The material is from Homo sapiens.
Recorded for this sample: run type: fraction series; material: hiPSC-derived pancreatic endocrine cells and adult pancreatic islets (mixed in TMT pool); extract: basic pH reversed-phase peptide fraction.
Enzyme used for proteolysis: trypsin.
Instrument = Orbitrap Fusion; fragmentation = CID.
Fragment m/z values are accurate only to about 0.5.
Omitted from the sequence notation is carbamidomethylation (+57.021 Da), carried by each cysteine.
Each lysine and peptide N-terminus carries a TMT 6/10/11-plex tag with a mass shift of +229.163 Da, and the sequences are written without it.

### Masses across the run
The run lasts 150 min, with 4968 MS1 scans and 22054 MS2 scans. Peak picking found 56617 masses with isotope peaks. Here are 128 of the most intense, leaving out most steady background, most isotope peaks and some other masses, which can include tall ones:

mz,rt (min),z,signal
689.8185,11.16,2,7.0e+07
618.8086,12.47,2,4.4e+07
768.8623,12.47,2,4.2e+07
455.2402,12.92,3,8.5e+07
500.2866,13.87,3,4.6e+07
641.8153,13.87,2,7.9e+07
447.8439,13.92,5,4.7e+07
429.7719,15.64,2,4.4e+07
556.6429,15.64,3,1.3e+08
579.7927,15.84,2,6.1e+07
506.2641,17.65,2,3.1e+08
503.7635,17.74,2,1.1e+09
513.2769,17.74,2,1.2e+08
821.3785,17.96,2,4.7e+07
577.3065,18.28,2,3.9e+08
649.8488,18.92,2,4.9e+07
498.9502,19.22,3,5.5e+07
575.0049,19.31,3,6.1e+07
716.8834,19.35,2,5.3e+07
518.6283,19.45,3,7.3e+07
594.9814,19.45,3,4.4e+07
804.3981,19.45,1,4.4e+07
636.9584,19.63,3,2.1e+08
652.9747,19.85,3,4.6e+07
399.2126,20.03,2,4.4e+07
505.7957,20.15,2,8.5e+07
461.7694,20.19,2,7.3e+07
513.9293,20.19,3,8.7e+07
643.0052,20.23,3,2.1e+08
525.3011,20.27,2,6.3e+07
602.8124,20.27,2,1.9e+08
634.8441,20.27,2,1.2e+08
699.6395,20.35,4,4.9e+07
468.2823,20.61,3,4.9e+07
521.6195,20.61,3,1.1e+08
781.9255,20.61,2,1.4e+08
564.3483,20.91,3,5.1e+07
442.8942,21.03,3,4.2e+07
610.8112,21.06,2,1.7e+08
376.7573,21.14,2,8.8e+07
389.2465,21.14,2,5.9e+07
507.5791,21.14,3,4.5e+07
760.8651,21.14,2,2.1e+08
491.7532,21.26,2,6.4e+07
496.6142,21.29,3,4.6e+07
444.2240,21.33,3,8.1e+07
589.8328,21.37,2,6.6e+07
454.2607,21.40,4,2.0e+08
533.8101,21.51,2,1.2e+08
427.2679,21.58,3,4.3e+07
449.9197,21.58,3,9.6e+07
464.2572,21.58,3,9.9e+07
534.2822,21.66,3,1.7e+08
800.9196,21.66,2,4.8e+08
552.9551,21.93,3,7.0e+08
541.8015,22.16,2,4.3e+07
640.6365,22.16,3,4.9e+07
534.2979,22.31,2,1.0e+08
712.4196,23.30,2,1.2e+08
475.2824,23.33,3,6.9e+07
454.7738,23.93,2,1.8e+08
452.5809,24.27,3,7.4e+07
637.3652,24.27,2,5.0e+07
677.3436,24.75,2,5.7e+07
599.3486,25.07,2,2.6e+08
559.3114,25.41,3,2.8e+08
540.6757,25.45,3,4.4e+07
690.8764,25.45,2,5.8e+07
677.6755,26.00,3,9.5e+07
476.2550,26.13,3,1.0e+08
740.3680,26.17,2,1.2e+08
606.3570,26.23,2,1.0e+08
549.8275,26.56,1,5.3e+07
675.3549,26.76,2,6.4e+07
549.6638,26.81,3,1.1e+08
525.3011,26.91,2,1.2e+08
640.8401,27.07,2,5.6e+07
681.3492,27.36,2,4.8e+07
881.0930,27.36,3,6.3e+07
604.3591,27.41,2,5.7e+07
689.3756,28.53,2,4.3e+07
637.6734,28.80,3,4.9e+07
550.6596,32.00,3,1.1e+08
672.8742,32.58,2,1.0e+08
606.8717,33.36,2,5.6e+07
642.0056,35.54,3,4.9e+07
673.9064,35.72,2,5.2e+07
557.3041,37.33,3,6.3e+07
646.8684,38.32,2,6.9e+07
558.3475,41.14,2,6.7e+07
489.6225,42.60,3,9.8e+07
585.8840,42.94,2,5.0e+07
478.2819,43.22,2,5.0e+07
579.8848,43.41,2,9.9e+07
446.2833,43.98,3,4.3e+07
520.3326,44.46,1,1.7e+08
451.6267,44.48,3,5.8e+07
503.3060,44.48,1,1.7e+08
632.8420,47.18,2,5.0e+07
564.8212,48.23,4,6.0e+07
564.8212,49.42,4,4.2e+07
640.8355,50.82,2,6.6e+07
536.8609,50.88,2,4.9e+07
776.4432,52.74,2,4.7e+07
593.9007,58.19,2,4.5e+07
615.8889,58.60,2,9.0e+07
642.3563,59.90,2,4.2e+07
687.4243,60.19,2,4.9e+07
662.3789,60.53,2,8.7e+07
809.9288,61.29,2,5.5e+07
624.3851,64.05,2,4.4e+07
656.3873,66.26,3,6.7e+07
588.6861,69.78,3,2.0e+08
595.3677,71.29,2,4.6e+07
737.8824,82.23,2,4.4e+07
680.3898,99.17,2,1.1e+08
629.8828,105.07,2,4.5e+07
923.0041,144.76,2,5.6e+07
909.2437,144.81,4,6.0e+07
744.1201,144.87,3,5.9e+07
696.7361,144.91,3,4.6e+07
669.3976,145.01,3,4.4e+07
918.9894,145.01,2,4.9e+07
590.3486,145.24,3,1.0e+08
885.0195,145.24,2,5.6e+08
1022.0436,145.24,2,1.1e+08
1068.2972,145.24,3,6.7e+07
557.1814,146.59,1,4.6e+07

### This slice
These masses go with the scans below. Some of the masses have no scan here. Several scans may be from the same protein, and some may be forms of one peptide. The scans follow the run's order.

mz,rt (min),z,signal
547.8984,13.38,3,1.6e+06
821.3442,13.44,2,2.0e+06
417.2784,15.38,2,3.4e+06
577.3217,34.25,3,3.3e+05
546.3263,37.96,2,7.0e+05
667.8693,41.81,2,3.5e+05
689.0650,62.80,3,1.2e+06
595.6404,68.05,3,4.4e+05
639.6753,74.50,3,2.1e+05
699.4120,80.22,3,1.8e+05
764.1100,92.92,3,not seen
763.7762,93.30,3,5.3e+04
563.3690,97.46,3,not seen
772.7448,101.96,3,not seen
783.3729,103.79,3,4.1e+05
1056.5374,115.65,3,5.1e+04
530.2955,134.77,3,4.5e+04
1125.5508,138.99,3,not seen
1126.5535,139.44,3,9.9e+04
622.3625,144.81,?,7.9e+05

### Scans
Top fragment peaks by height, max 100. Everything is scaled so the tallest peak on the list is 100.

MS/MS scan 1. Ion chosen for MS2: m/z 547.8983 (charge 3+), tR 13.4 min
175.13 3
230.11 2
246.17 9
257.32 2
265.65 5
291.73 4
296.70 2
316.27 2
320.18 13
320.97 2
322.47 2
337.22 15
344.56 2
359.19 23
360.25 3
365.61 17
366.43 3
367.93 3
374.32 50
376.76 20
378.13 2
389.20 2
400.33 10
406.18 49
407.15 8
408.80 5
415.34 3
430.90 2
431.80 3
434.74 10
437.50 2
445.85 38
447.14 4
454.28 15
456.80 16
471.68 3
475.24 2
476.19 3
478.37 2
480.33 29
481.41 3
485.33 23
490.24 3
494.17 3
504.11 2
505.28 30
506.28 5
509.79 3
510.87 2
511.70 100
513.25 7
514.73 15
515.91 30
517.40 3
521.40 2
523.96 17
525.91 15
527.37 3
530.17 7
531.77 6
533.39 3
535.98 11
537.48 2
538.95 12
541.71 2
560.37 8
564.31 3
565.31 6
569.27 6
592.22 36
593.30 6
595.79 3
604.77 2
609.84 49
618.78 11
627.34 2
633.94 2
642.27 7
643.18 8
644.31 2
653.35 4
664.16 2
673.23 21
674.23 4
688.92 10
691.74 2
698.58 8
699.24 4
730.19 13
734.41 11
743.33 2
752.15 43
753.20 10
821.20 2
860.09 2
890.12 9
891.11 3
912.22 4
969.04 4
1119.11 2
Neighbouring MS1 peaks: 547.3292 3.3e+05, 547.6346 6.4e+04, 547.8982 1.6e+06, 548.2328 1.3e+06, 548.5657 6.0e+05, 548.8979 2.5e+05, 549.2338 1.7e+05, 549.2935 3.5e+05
Assigned peaks: 406.18 y3; 609.84 b9-H2O 2+; 752.15 y6; 445.85 b6 2+; 592.22 y5; 505.28 y4; 485.33 y8 2+ or a3; 359.19 b1; 673.23 b4; 376.76 y6 2+; 456.80 y7 2+; 525.91 b7 2+; 337.22 b4 2+; 730.19 b5; 734.41 b11 2+; 618.78 b9 2+; 753.20 y6 isotope; 890.12 b6; 246.17 y2; 560.37 b8-H2O 2+; 407.15 y3 isotope; 642.27 y11 2+; 513.25 b3; 593.30 y5 isotope; 569.27 b8 2+; 565.31 y9 2+; 506.28 y4 isotope; 674.23 b4 isotope; 912.22 y7; 175.13 y1; 360.25 b1 isotope; 891.11 b6 isotope
Shortlist:
- EPGCGCCSVCAR, 99%
Source protein: Insulin-like growth factor-binding protein 2 (IGFBP2, P18065)

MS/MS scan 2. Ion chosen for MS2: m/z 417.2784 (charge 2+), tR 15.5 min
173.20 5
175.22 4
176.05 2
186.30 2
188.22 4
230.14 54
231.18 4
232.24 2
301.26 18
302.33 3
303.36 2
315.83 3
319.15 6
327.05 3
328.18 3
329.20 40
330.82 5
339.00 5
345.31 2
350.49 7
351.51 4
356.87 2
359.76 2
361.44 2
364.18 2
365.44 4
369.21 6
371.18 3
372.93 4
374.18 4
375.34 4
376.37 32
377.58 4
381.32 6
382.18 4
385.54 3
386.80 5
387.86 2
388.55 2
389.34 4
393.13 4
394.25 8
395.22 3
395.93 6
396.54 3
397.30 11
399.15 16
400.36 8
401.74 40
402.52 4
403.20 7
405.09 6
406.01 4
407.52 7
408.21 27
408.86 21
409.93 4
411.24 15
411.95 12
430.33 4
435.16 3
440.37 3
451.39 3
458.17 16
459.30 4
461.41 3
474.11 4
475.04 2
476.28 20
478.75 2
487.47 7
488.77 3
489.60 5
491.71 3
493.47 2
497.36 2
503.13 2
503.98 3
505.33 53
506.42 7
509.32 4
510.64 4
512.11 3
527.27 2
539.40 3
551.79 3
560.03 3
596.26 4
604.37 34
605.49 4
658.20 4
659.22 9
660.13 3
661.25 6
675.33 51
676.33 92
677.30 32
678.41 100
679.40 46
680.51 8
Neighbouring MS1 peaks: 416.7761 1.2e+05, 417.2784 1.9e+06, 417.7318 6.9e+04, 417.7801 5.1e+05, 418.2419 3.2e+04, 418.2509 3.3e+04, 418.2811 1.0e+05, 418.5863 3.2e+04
Assigned peaks: -
Shortlist: no reliable match

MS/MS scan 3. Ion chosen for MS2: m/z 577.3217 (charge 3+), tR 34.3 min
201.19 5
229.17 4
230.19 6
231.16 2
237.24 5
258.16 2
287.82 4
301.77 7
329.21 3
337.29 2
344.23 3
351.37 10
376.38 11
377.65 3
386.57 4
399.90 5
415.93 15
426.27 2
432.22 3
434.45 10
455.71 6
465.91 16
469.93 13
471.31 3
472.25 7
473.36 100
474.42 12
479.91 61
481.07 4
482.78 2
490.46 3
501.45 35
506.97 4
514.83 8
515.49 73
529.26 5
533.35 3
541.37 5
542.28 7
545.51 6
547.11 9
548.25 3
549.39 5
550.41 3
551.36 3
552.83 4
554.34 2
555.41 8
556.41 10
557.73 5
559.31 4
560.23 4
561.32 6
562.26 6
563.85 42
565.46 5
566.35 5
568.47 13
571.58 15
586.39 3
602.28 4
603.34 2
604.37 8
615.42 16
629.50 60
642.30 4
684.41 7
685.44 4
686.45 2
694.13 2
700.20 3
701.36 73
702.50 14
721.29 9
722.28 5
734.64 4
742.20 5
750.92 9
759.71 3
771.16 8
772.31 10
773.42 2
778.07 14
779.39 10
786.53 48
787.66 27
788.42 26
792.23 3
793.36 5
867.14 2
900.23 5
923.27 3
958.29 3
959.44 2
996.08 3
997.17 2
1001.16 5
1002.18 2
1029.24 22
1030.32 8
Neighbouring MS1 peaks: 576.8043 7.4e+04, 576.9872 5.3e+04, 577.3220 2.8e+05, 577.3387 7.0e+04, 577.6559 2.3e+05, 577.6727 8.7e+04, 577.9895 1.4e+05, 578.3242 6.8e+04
Assigned peaks: 473.36 y2; 515.49 y7 2+ or b7 2+; 701.36 y4 or b4; 479.91 b6 2+; 629.50 y9 2+ or b9 2+; 563.85 b8 2+; 571.58 parent-H2O 3+; 474.42 y2 isotope; 376.38 y1; 772.31 y5; 351.37 b4 2+ or y4 2+; 604.37 y3; 602.28 b3; 773.42 y5 isotope
Shortlist:
- RSEVPCAPMPK, 99%
Source protein: Ribonucleases P/MRP protein subunit POP1 (POP1, Q99575)

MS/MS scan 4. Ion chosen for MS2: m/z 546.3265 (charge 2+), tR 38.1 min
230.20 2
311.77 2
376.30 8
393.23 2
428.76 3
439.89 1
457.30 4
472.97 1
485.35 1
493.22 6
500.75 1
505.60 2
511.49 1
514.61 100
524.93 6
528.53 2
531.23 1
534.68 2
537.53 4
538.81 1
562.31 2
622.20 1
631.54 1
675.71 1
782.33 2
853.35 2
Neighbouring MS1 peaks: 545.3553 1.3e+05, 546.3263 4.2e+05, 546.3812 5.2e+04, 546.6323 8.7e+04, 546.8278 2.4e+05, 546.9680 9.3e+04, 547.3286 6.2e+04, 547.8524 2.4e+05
Assigned peaks: 537.53 parent-H2O 2+
Shortlist:
- M[Oxidation]INIISR, 60%
- VSGGGEK, 10%
Different peptides fit this precursor.
Source protein: Arginine--tRNA ligase, cytoplasmic (RARS1, P54136), if the peptide is right

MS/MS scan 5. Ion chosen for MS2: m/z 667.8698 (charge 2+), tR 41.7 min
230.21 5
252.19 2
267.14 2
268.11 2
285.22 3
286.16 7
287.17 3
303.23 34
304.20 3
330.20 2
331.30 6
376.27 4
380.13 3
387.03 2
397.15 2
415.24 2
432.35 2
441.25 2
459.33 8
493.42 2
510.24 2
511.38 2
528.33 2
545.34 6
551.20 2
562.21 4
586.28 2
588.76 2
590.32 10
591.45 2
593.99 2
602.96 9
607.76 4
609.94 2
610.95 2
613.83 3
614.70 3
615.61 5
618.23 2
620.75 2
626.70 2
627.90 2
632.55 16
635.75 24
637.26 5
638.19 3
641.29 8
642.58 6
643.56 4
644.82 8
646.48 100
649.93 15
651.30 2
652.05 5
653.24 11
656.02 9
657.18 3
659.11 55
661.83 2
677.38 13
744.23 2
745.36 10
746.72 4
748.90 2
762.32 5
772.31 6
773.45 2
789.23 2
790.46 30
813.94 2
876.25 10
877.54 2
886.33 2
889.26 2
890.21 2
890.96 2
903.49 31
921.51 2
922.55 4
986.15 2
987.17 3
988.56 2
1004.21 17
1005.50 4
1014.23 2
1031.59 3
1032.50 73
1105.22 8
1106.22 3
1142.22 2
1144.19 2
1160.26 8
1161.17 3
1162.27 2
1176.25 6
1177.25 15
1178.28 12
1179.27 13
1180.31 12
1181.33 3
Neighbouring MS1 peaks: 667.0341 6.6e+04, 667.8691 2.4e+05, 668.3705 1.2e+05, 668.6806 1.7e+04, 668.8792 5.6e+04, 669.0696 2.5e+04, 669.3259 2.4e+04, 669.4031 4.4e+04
Assigned peaks: 1032.50 b7; 659.11 parent-H2O 2+; 303.23 a1 or y2; 903.49 b6; 790.46 b5; 677.38 b4; 745.36 y6; 876.25 y7; 590.32 b3; 459.33 b2; 641.29 y5-NH3; 286.16 y2-NH3; 772.31 b5-H2O; 331.30 b1; 545.34 y4; 562.21 a3; 285.22 y2-H2O; 528.33 y4-NH3; 415.24 y3-NH3; 591.45 b3 isotope
Shortlist:
- TQMSILEQR, 99%
Source protein: ATP-dependent RNA helicase DHX8 (DHX8, Q14562)

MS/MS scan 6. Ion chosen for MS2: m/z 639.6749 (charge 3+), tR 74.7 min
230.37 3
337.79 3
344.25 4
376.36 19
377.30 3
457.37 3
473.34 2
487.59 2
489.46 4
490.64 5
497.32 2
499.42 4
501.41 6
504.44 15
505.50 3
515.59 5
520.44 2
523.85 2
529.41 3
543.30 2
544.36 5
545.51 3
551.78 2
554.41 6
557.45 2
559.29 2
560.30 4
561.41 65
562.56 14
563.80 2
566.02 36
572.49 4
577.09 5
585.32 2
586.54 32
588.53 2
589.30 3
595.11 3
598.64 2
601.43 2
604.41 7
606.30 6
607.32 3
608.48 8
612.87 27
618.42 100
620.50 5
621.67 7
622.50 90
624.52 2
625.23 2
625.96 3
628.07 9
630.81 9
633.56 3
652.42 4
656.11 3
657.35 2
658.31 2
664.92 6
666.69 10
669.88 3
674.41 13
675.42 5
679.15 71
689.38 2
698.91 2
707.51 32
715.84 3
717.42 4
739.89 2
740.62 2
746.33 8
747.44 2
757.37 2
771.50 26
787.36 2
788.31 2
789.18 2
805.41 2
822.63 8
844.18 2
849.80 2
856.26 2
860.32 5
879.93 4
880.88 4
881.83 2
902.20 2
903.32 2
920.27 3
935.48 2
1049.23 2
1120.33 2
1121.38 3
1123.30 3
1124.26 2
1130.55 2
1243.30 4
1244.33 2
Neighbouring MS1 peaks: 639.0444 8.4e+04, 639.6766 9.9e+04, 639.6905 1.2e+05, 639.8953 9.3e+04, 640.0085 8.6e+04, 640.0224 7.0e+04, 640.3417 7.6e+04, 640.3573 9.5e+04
Assigned peaks: 622.50 y8 2+; 679.15 y9 2+; 561.41 b3; 586.54 y3 or b8 2+; 376.36 y1; 562.56 b3 isotope; 674.41 b4; 666.69 b9 2+; 675.42 b4 isotope; 499.42 y6 2+; 489.46 y2
Shortlist:
- M[Oxidation]AILMDHNCPIK, 99%
Source protein: Synaptic vesicular amine transporter (SLC18A2, Q05940)

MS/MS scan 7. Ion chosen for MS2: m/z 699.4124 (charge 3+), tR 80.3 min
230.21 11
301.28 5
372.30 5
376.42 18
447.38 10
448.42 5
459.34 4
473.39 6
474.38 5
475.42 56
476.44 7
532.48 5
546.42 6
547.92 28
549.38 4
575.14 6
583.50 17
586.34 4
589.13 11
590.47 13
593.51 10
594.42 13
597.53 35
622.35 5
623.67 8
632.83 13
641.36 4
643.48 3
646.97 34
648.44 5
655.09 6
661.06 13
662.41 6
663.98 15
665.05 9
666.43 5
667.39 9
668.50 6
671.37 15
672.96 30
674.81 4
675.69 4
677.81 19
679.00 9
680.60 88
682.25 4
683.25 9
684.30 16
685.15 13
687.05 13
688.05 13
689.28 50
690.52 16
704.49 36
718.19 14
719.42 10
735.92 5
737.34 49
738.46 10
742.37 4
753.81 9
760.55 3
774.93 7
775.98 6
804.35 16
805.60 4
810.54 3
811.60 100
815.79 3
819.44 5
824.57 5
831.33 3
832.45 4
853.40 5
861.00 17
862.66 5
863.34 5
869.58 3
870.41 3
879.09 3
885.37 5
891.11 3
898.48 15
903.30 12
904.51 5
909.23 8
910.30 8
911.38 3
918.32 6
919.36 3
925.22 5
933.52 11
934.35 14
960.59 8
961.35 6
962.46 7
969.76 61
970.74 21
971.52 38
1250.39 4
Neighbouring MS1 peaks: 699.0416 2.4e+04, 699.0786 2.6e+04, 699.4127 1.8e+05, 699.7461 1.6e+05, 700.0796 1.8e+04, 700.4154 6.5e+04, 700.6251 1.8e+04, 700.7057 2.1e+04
Assigned peaks: 811.60 b11 2+; 680.60 y8 2+; 475.42 y2; 689.28 y4; 737.34 b5; 704.49 b9 2+; 597.53 b7 2+; 646.97 b8 2+; 547.92 b6 2+; 376.42 y1; 861.00 b12 2+; 804.35 y5; 898.48 y12 2+; 671.37 y4-H2O or y8-H2O 2+; 590.47 y3; 594.42 a4; 738.46 b5 isotope; 753.81 b10 2+; 476.44 y2 isotope; 819.44 y10 2+; 301.28 b1; 372.30 b2; 622.35 b4; 459.34 b3
Shortlist:
- AASYDKVVDVDVK, 99%
Source protein: Kinesin-like protein KIF3B (KIF3B, O15066)

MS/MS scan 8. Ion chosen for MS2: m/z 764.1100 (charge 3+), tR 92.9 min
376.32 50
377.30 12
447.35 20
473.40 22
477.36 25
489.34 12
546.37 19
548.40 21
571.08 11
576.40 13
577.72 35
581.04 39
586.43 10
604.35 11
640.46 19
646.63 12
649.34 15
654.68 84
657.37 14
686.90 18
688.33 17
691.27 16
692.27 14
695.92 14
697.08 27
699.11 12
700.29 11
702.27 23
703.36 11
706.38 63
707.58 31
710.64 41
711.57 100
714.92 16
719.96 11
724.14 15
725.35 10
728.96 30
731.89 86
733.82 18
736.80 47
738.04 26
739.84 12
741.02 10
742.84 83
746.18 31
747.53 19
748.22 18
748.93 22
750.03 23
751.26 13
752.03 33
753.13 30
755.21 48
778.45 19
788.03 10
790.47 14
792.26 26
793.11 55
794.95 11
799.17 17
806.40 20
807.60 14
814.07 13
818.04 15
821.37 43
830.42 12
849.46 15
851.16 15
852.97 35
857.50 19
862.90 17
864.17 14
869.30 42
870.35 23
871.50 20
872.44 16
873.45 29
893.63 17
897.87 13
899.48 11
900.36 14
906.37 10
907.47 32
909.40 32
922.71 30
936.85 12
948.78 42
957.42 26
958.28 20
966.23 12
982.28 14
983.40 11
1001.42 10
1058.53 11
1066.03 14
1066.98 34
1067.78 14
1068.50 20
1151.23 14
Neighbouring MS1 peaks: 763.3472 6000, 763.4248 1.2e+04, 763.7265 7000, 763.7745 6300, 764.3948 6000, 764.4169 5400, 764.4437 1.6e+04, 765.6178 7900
Assigned peaks: 654.68 b9 2+; 742.84 y11 2+; 706.38 y5; 376.32 y1; 821.37 b12 2+; 869.30 y6; 581.04 b8 2+; 907.47 b14 2+; 477.36 y2; 870.35 y6 isotope; 548.40 y3; 806.40 b5; 799.17 y12 2+; 649.34 y4; 377.30 y1 isotope
Shortlist:
- RLHGLPEQFLYGTATK with an M+1 precursor, 98%
Source protein: DNA topoisomerase 2-beta (TOP2B, Q02880)

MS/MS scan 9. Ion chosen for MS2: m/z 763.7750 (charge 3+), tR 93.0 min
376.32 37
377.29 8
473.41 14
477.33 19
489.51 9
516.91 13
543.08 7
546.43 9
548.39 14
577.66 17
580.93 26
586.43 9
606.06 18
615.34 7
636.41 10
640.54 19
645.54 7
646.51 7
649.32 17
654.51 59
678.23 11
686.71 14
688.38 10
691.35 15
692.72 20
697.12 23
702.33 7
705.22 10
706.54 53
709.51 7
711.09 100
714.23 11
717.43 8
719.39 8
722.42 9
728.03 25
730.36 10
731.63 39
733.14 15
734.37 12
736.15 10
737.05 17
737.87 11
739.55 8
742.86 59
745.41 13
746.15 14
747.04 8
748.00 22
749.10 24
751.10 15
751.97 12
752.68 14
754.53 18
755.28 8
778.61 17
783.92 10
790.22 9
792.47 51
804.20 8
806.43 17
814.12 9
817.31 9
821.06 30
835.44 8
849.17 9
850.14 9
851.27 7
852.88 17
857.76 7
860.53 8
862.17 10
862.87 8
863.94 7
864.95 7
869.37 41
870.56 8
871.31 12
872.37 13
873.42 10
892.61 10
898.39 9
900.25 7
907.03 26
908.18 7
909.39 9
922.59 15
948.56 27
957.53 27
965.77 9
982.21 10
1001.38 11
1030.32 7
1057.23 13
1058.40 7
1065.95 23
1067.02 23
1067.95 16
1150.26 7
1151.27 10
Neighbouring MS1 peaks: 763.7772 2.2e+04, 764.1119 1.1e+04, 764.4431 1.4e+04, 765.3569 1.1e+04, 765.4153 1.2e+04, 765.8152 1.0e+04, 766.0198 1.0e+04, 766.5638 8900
Assigned peaks: 711.09 b10 2+; 654.51 b9 2+; 742.86 y11 2+; 706.54 y5; 792.47 b11 2+; 869.37 y6; 376.32 y1; 821.06 b12 2+; 957.53 b15 2+; 907.03 b14 2+; 580.93 b8 2+; 477.33 y2; 649.32 y4; 806.43 b5; 548.39 y3; 636.41 b3; 377.29 y1 isotope; 870.56 y6 isotope; 645.54 b9-H2O 2+
Shortlist:
- RLHGLPEQFLYGTATK, 99%
Source protein: DNA topoisomerase 2-beta (TOP2B, Q02880)

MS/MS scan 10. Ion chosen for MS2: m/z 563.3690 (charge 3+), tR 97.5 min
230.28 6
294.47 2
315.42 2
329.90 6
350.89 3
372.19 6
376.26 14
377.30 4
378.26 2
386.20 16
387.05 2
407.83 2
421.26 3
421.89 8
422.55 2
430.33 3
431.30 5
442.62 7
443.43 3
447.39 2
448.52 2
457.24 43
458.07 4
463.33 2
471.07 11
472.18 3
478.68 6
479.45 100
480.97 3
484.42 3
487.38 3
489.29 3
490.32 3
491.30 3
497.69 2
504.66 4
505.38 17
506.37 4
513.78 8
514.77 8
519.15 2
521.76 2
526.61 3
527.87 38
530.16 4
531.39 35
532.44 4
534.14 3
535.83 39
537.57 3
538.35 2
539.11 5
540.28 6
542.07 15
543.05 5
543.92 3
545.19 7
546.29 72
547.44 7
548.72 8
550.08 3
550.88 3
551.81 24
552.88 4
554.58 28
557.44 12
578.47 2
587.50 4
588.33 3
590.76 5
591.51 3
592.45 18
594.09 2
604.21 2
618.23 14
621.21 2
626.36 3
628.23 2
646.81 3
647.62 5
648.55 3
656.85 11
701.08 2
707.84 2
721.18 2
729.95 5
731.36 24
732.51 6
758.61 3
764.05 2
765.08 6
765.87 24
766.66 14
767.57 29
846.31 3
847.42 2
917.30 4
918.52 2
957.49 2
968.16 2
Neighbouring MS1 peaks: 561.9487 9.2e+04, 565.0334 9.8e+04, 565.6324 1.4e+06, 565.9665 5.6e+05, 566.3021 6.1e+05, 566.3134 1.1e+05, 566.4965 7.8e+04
Assigned peaks: 479.45 b5 2+; 535.83 b6 2+; 551.81 y8 2+; 731.36 y4; 592.45 b7 2+; 505.38 y2; 386.20 b3 2+; 376.26 y1; 618.23 y3; 557.44 parent-H2O 3+; 656.85 b8 2+; 421.89 b4 2+; 732.51 y4 isotope; 377.30 y1 isotope; 506.37 y2 isotope; 587.50 b1; 957.49 b5
Shortlist:
- KALADLIEK, 99%
Source protein: Isoform 4 of CCR4-NOT transcription complex subunit 4 (CNOT4, O95628-4) (or a close relative)

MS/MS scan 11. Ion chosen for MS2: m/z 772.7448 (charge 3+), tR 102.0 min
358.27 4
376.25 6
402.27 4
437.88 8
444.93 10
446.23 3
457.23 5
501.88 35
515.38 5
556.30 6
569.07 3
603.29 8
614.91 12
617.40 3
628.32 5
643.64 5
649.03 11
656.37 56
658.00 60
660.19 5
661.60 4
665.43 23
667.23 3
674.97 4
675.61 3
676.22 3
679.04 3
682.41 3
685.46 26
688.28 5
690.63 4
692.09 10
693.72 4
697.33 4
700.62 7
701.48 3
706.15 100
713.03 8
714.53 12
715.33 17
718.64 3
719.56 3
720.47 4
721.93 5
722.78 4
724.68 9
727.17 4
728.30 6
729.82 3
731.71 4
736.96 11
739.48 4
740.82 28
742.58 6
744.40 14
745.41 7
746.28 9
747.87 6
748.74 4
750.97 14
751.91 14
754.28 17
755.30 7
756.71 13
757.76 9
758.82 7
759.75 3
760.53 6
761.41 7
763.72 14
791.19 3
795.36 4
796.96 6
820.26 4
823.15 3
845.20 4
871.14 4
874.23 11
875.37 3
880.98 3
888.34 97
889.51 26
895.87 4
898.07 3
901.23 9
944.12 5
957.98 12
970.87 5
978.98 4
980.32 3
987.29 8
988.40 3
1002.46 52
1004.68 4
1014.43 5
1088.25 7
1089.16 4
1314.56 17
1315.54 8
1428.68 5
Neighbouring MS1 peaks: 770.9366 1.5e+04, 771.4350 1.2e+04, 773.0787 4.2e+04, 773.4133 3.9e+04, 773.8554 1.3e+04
Assigned peaks: 706.15 b11-H2O 2+ or b11-NH3 2+; 888.34 y7; 658.00 y11 2+; 656.37 b10-H2O 2+; 1002.46 b7; 501.88 b7 2+; 889.51 y7 isotope; 665.43 b10 2+; 754.28 b12-H2O 2+; 715.33 b11 2+; 1314.56 y11; 763.72 b12 2+; 614.91 b9 2+; 957.98 b15 2+; 874.23 b6; 444.93 y7 2+; 901.23 b14 2+; 713.03 y12-H2O 2+; 987.29 y8; 1315.54 y11 isotope; 1014.43 b16 2+; 721.93 y12 2+; 688.28 b4; 628.32 y5; 1428.68 b11; 988.40 y8 isotope; 875.37 b6 isotope; 791.19 y6
Shortlist:
- HSYAGEQPETVPYLLLNR, 99%
Source protein: Protein FAM83B (FAM83B, Q5T0W9)

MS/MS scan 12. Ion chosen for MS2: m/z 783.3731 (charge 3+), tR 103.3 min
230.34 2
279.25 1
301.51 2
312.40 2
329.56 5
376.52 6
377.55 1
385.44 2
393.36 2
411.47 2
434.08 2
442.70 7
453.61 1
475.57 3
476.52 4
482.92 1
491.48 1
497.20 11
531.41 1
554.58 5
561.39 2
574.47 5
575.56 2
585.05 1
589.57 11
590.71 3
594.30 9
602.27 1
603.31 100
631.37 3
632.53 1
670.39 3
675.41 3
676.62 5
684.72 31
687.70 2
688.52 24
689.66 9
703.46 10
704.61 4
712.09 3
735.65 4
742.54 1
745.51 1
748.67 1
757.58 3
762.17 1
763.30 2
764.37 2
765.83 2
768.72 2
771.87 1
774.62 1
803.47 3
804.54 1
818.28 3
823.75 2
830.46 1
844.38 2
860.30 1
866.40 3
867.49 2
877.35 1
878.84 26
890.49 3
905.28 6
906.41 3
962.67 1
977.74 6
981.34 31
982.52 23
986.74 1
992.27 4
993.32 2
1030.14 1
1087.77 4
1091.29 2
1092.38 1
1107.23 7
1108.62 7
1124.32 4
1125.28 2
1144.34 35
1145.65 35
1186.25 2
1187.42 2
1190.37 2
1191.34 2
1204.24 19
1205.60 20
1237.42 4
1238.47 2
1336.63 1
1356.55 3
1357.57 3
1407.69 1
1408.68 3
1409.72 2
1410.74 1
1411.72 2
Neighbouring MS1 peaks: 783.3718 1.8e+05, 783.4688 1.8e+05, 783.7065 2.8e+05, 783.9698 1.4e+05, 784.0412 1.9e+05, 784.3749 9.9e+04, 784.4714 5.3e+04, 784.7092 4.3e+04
Assigned peaks: 1144.34 b7; 684.72 y11 2+; 981.34 b6; 878.84 b13-H2O 2+; 982.52 b6 isotope; 1204.24 y10; 497.20 y8 2+; 589.57 b3; 703.46 b4; 1107.23 y9; 905.28 y7; 704.61 b4 isotope; 992.27 y8; 906.41 y7 isotope; 590.71 b3 isotope; 818.28 y6; 1356.55 b9; 866.40 b5; 1357.57 b9 isotope; 765.83 b11 2+; 1187.42 y10-NH3; 993.32 y8 isotope; 867.49 b5 isotope
Shortlist:
- FVINYDYPN[Deamidated]SSEDYVHR, 85%
Source protein: Probable ATP-dependent RNA helicase DDX17 (DDX17, Q92841)

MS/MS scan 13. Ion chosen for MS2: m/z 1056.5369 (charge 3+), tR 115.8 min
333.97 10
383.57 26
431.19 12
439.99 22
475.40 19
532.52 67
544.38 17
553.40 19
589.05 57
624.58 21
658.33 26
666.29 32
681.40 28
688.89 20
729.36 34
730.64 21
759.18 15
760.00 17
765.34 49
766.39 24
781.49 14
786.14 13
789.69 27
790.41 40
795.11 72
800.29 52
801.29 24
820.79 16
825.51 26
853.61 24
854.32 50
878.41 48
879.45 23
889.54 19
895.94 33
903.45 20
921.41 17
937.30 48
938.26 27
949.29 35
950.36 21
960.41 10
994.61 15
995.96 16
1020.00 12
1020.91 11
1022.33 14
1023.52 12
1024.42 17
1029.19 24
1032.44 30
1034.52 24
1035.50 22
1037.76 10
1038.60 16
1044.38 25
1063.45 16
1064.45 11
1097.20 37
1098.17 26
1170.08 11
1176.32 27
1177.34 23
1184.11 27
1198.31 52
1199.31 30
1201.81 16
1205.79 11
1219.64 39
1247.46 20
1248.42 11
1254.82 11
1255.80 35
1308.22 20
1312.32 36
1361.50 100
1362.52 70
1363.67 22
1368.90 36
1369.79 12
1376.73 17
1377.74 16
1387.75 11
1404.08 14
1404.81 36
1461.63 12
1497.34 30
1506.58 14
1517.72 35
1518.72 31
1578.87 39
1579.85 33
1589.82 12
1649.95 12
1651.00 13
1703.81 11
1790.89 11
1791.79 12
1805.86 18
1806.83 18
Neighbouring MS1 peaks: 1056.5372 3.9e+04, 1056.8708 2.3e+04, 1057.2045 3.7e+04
Assigned peaks: 1361.50 y12; 795.11 y15 2+; 1362.52 y12 isotope; 532.52 b8 2+; 589.05 b9 2+; 800.29 y8; 1198.31 y11; 854.32 b15 2+; 765.34 b5; 937.30 y9; 878.41 b6; 1219.64 b21 2+; 1578.87 b13; 1097.20 y10; 1312.32 b23 2+; 1368.90 b24 2+; 1517.72 y14; 949.29 b7; 729.36 y7; 1579.85 b13 isotope; 895.94 y17 2+; 666.29 b4; 1518.72 y14 isotope; 1199.31 y11 isotope; 681.40 y12 2+; 1184.11 b20 2+; 789.69 b13 2+ or b20 3+; 938.26 y9 isotope; 658.33 y6; 825.51 b14 2+; 1098.17 y10 isotope; 801.29 y8 isotope; 766.39 b5 isotope; 879.45 b6 isotope; 439.99 b6 2+; 950.36 b7 isotope; 624.58 b10 2+; 688.89 b11 2+; 903.45 b16 2+; 1247.46 b10; 475.40 b7 2+; 1806.83 b16 isotope; 1805.86 b16; 1376.73 b11; 544.38 y5; 1201.81 y23 2+; 995.96 y19 2+; 1377.74 b11 isotope; 1063.45 b8; 759.18 y14 2+; 1404.08 b25 2+; 1651.00 b14 isotope; 1791.79 y17 isotope; 1649.95 b14; 431.19 y4; 1790.89 y17; 1248.42 b10 isotope; 1703.81 y16; 1064.45 b8 isotope; 960.41 y18 2+
Shortlist:
- GHELVLANIAESDAGVYTCHAANLAGQR with an M+1 precursor, 99%
Source protein: Inactive tyrosine-protein kinase 7 (PTK7, Q13308)

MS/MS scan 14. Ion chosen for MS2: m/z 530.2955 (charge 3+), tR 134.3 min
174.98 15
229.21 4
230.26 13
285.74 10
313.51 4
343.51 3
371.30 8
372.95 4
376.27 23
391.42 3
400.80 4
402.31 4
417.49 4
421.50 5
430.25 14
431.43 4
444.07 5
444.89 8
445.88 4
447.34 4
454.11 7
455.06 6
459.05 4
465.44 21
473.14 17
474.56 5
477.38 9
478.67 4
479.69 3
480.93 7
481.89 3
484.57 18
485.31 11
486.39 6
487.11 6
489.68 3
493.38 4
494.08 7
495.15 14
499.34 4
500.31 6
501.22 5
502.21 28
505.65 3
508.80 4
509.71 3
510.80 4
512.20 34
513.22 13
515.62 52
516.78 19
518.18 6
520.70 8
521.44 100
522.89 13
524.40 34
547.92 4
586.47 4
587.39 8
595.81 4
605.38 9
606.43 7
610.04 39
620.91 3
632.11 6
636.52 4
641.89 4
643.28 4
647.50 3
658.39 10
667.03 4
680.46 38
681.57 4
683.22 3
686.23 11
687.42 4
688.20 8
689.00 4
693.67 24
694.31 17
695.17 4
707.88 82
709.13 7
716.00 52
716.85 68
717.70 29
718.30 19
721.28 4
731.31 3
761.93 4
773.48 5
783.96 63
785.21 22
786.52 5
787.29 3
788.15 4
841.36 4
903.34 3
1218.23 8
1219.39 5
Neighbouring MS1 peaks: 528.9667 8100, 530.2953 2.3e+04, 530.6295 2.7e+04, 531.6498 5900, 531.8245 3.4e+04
Assigned peaks: -
Shortlist: unknown

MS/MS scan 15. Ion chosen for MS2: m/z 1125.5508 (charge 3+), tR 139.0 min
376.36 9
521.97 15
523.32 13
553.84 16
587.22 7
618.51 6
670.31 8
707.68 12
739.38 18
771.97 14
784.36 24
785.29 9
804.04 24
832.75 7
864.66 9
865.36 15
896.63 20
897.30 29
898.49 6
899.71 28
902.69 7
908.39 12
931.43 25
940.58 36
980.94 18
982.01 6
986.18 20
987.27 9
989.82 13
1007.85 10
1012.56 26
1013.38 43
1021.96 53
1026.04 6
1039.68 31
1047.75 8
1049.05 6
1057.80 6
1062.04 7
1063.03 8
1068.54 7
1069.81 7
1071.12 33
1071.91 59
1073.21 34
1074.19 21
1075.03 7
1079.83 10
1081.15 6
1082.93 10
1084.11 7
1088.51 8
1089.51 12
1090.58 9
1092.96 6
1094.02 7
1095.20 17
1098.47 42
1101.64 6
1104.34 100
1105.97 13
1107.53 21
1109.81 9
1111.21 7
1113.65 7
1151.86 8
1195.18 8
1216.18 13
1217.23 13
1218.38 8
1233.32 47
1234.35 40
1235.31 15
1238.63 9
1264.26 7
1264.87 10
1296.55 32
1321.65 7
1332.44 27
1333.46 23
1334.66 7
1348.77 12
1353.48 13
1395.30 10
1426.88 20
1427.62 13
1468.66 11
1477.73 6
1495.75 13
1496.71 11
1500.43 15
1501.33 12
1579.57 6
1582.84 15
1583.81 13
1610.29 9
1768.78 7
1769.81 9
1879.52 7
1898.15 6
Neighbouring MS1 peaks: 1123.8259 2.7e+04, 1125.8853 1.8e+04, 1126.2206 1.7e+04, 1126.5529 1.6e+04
Assigned peaks: 1071.91 b15 2+; 1021.96 b14 2+; 1233.32 y8; 1234.35 y8 isotope; 940.58 b13 2+; 1073.21 y7; 1296.55 b19 2+; 897.30 b12 2+; 1332.44 y9; 931.43 b13-H2O 2+; 804.04 b10 2+; 784.36 y4; 1333.46 y9 isotope; 1074.19 y7 isotope; 1426.88 b21 2+; 986.18 y6; 739.38 b9 2+ or b3-H2O; 553.84 b6 2+; 1500.43 b22 2+; 523.32 y2; 1495.75 y10; 1353.48 b20 2+; 1496.71 y10 isotope; 987.27 y6 isotope; 1238.63 b18 2+; 785.29 y4 isotope; 1769.81 y13 isotope; 1088.51 b6-H2O; 670.31 y3; 1195.18 b17 2+; 1151.86 b16 2+; 1768.78 y13; 832.75 b11 2+; 587.22 b1; 1477.73 b9
Shortlist:
- KIGSM[Oxidation]DELEEGESYVCSSDNFFK, 99%
Source protein: Neuronal migration protein doublecortin (DCX, O43602)

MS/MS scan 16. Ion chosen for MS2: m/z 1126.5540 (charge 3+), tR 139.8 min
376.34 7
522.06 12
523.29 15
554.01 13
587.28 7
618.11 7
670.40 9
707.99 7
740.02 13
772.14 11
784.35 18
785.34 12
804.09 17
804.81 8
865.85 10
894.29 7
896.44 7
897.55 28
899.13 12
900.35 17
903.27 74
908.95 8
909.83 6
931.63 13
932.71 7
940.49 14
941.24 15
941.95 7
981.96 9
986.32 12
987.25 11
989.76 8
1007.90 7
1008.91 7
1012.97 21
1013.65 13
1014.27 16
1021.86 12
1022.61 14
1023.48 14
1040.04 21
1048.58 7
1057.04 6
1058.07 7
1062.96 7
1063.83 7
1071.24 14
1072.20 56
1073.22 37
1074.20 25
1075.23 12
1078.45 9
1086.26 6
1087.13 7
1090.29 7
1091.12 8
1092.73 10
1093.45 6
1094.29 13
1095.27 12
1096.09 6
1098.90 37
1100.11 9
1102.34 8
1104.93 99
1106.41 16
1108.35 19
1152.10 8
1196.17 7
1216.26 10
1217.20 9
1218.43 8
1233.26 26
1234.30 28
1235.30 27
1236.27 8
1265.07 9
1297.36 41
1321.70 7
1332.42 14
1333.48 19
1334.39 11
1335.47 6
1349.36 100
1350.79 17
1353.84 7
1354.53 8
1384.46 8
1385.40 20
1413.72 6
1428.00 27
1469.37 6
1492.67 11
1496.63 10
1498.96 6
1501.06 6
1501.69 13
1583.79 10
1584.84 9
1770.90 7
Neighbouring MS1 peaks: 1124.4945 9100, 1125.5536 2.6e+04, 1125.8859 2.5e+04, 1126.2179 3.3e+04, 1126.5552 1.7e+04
Assigned peaks: 1233.26 y8; 784.35 y4; 1014.27 y15 2+; 1106.41 b6; 523.29 y2; 1071.24 b15 2+; 1332.42 y9; 1021.86 b14 2+; 899.13 y5; 986.32 y6; 1216.26 y8-NH3; 1217.20 y8-NH3 isotope; 618.11 b7 2+; 587.28 b1
Shortlist:
- KIGSM[Oxidation]DELEEGESYVCSSDNFFK with an M+3 precursor, 85%
- KIGSM[Oxidation]DELEEGESYVCSSDN[Deamidated]FFK with an M+2 precursor, 15%
The extra dalton could be deamidation or an isotope peak.
Source protein: Neuronal migration protein doublecortin (DCX, O43602)

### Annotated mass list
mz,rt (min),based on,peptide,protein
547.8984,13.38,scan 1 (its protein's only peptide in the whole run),EPGCGCCSVCAR,IGFBP2 (rests on one peptide)
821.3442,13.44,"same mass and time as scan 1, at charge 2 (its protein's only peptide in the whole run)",EPGCGCCSVCAR,IGFBP2 (rests on one peptide)
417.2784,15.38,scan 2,unlabelled,-
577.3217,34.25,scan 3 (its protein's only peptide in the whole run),RSEVPCAPMPK,POP1 (rests on one peptide)
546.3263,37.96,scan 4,M[Oxidation]INIISR (uncertain),"RARS1, if the peptide is right"
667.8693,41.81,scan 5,TQMSILEQR,DHX8
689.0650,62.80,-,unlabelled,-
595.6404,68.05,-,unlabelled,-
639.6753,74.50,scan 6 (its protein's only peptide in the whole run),M[Oxidation]AILMDHNCPIK,SLC18A2 (rests on one peptide)
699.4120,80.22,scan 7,AASYDKVVDVDVK,KIF3B
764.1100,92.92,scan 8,RLHGLPEQFLYGTATK with an M+1 precursor,TOP2B
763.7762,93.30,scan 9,RLHGLPEQFLYGTATK,TOP2B
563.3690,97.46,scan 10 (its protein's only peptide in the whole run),KALADLIEK,CNOT4 (or a close relative) (rests on one peptide)
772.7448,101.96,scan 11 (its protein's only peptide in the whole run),HSYAGEQPETVPYLLLNR,FAM83B (rests on one peptide)
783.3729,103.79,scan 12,FVINYDYPN[Deamidated]SSEDYVHR,DDX17
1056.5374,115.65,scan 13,GHELVLANIAESDAGVYTCHAANLAGQR with an M+1 precursor,PTK7
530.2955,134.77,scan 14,unlabelled,-
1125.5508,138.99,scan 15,KIGSM[Oxidation]DELEEGESYVCSSDNFFK,DCX
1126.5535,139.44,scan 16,KIGSM[Oxidation]DELEEGESYVCSSDNFFK with an M+3 precursor,DCX
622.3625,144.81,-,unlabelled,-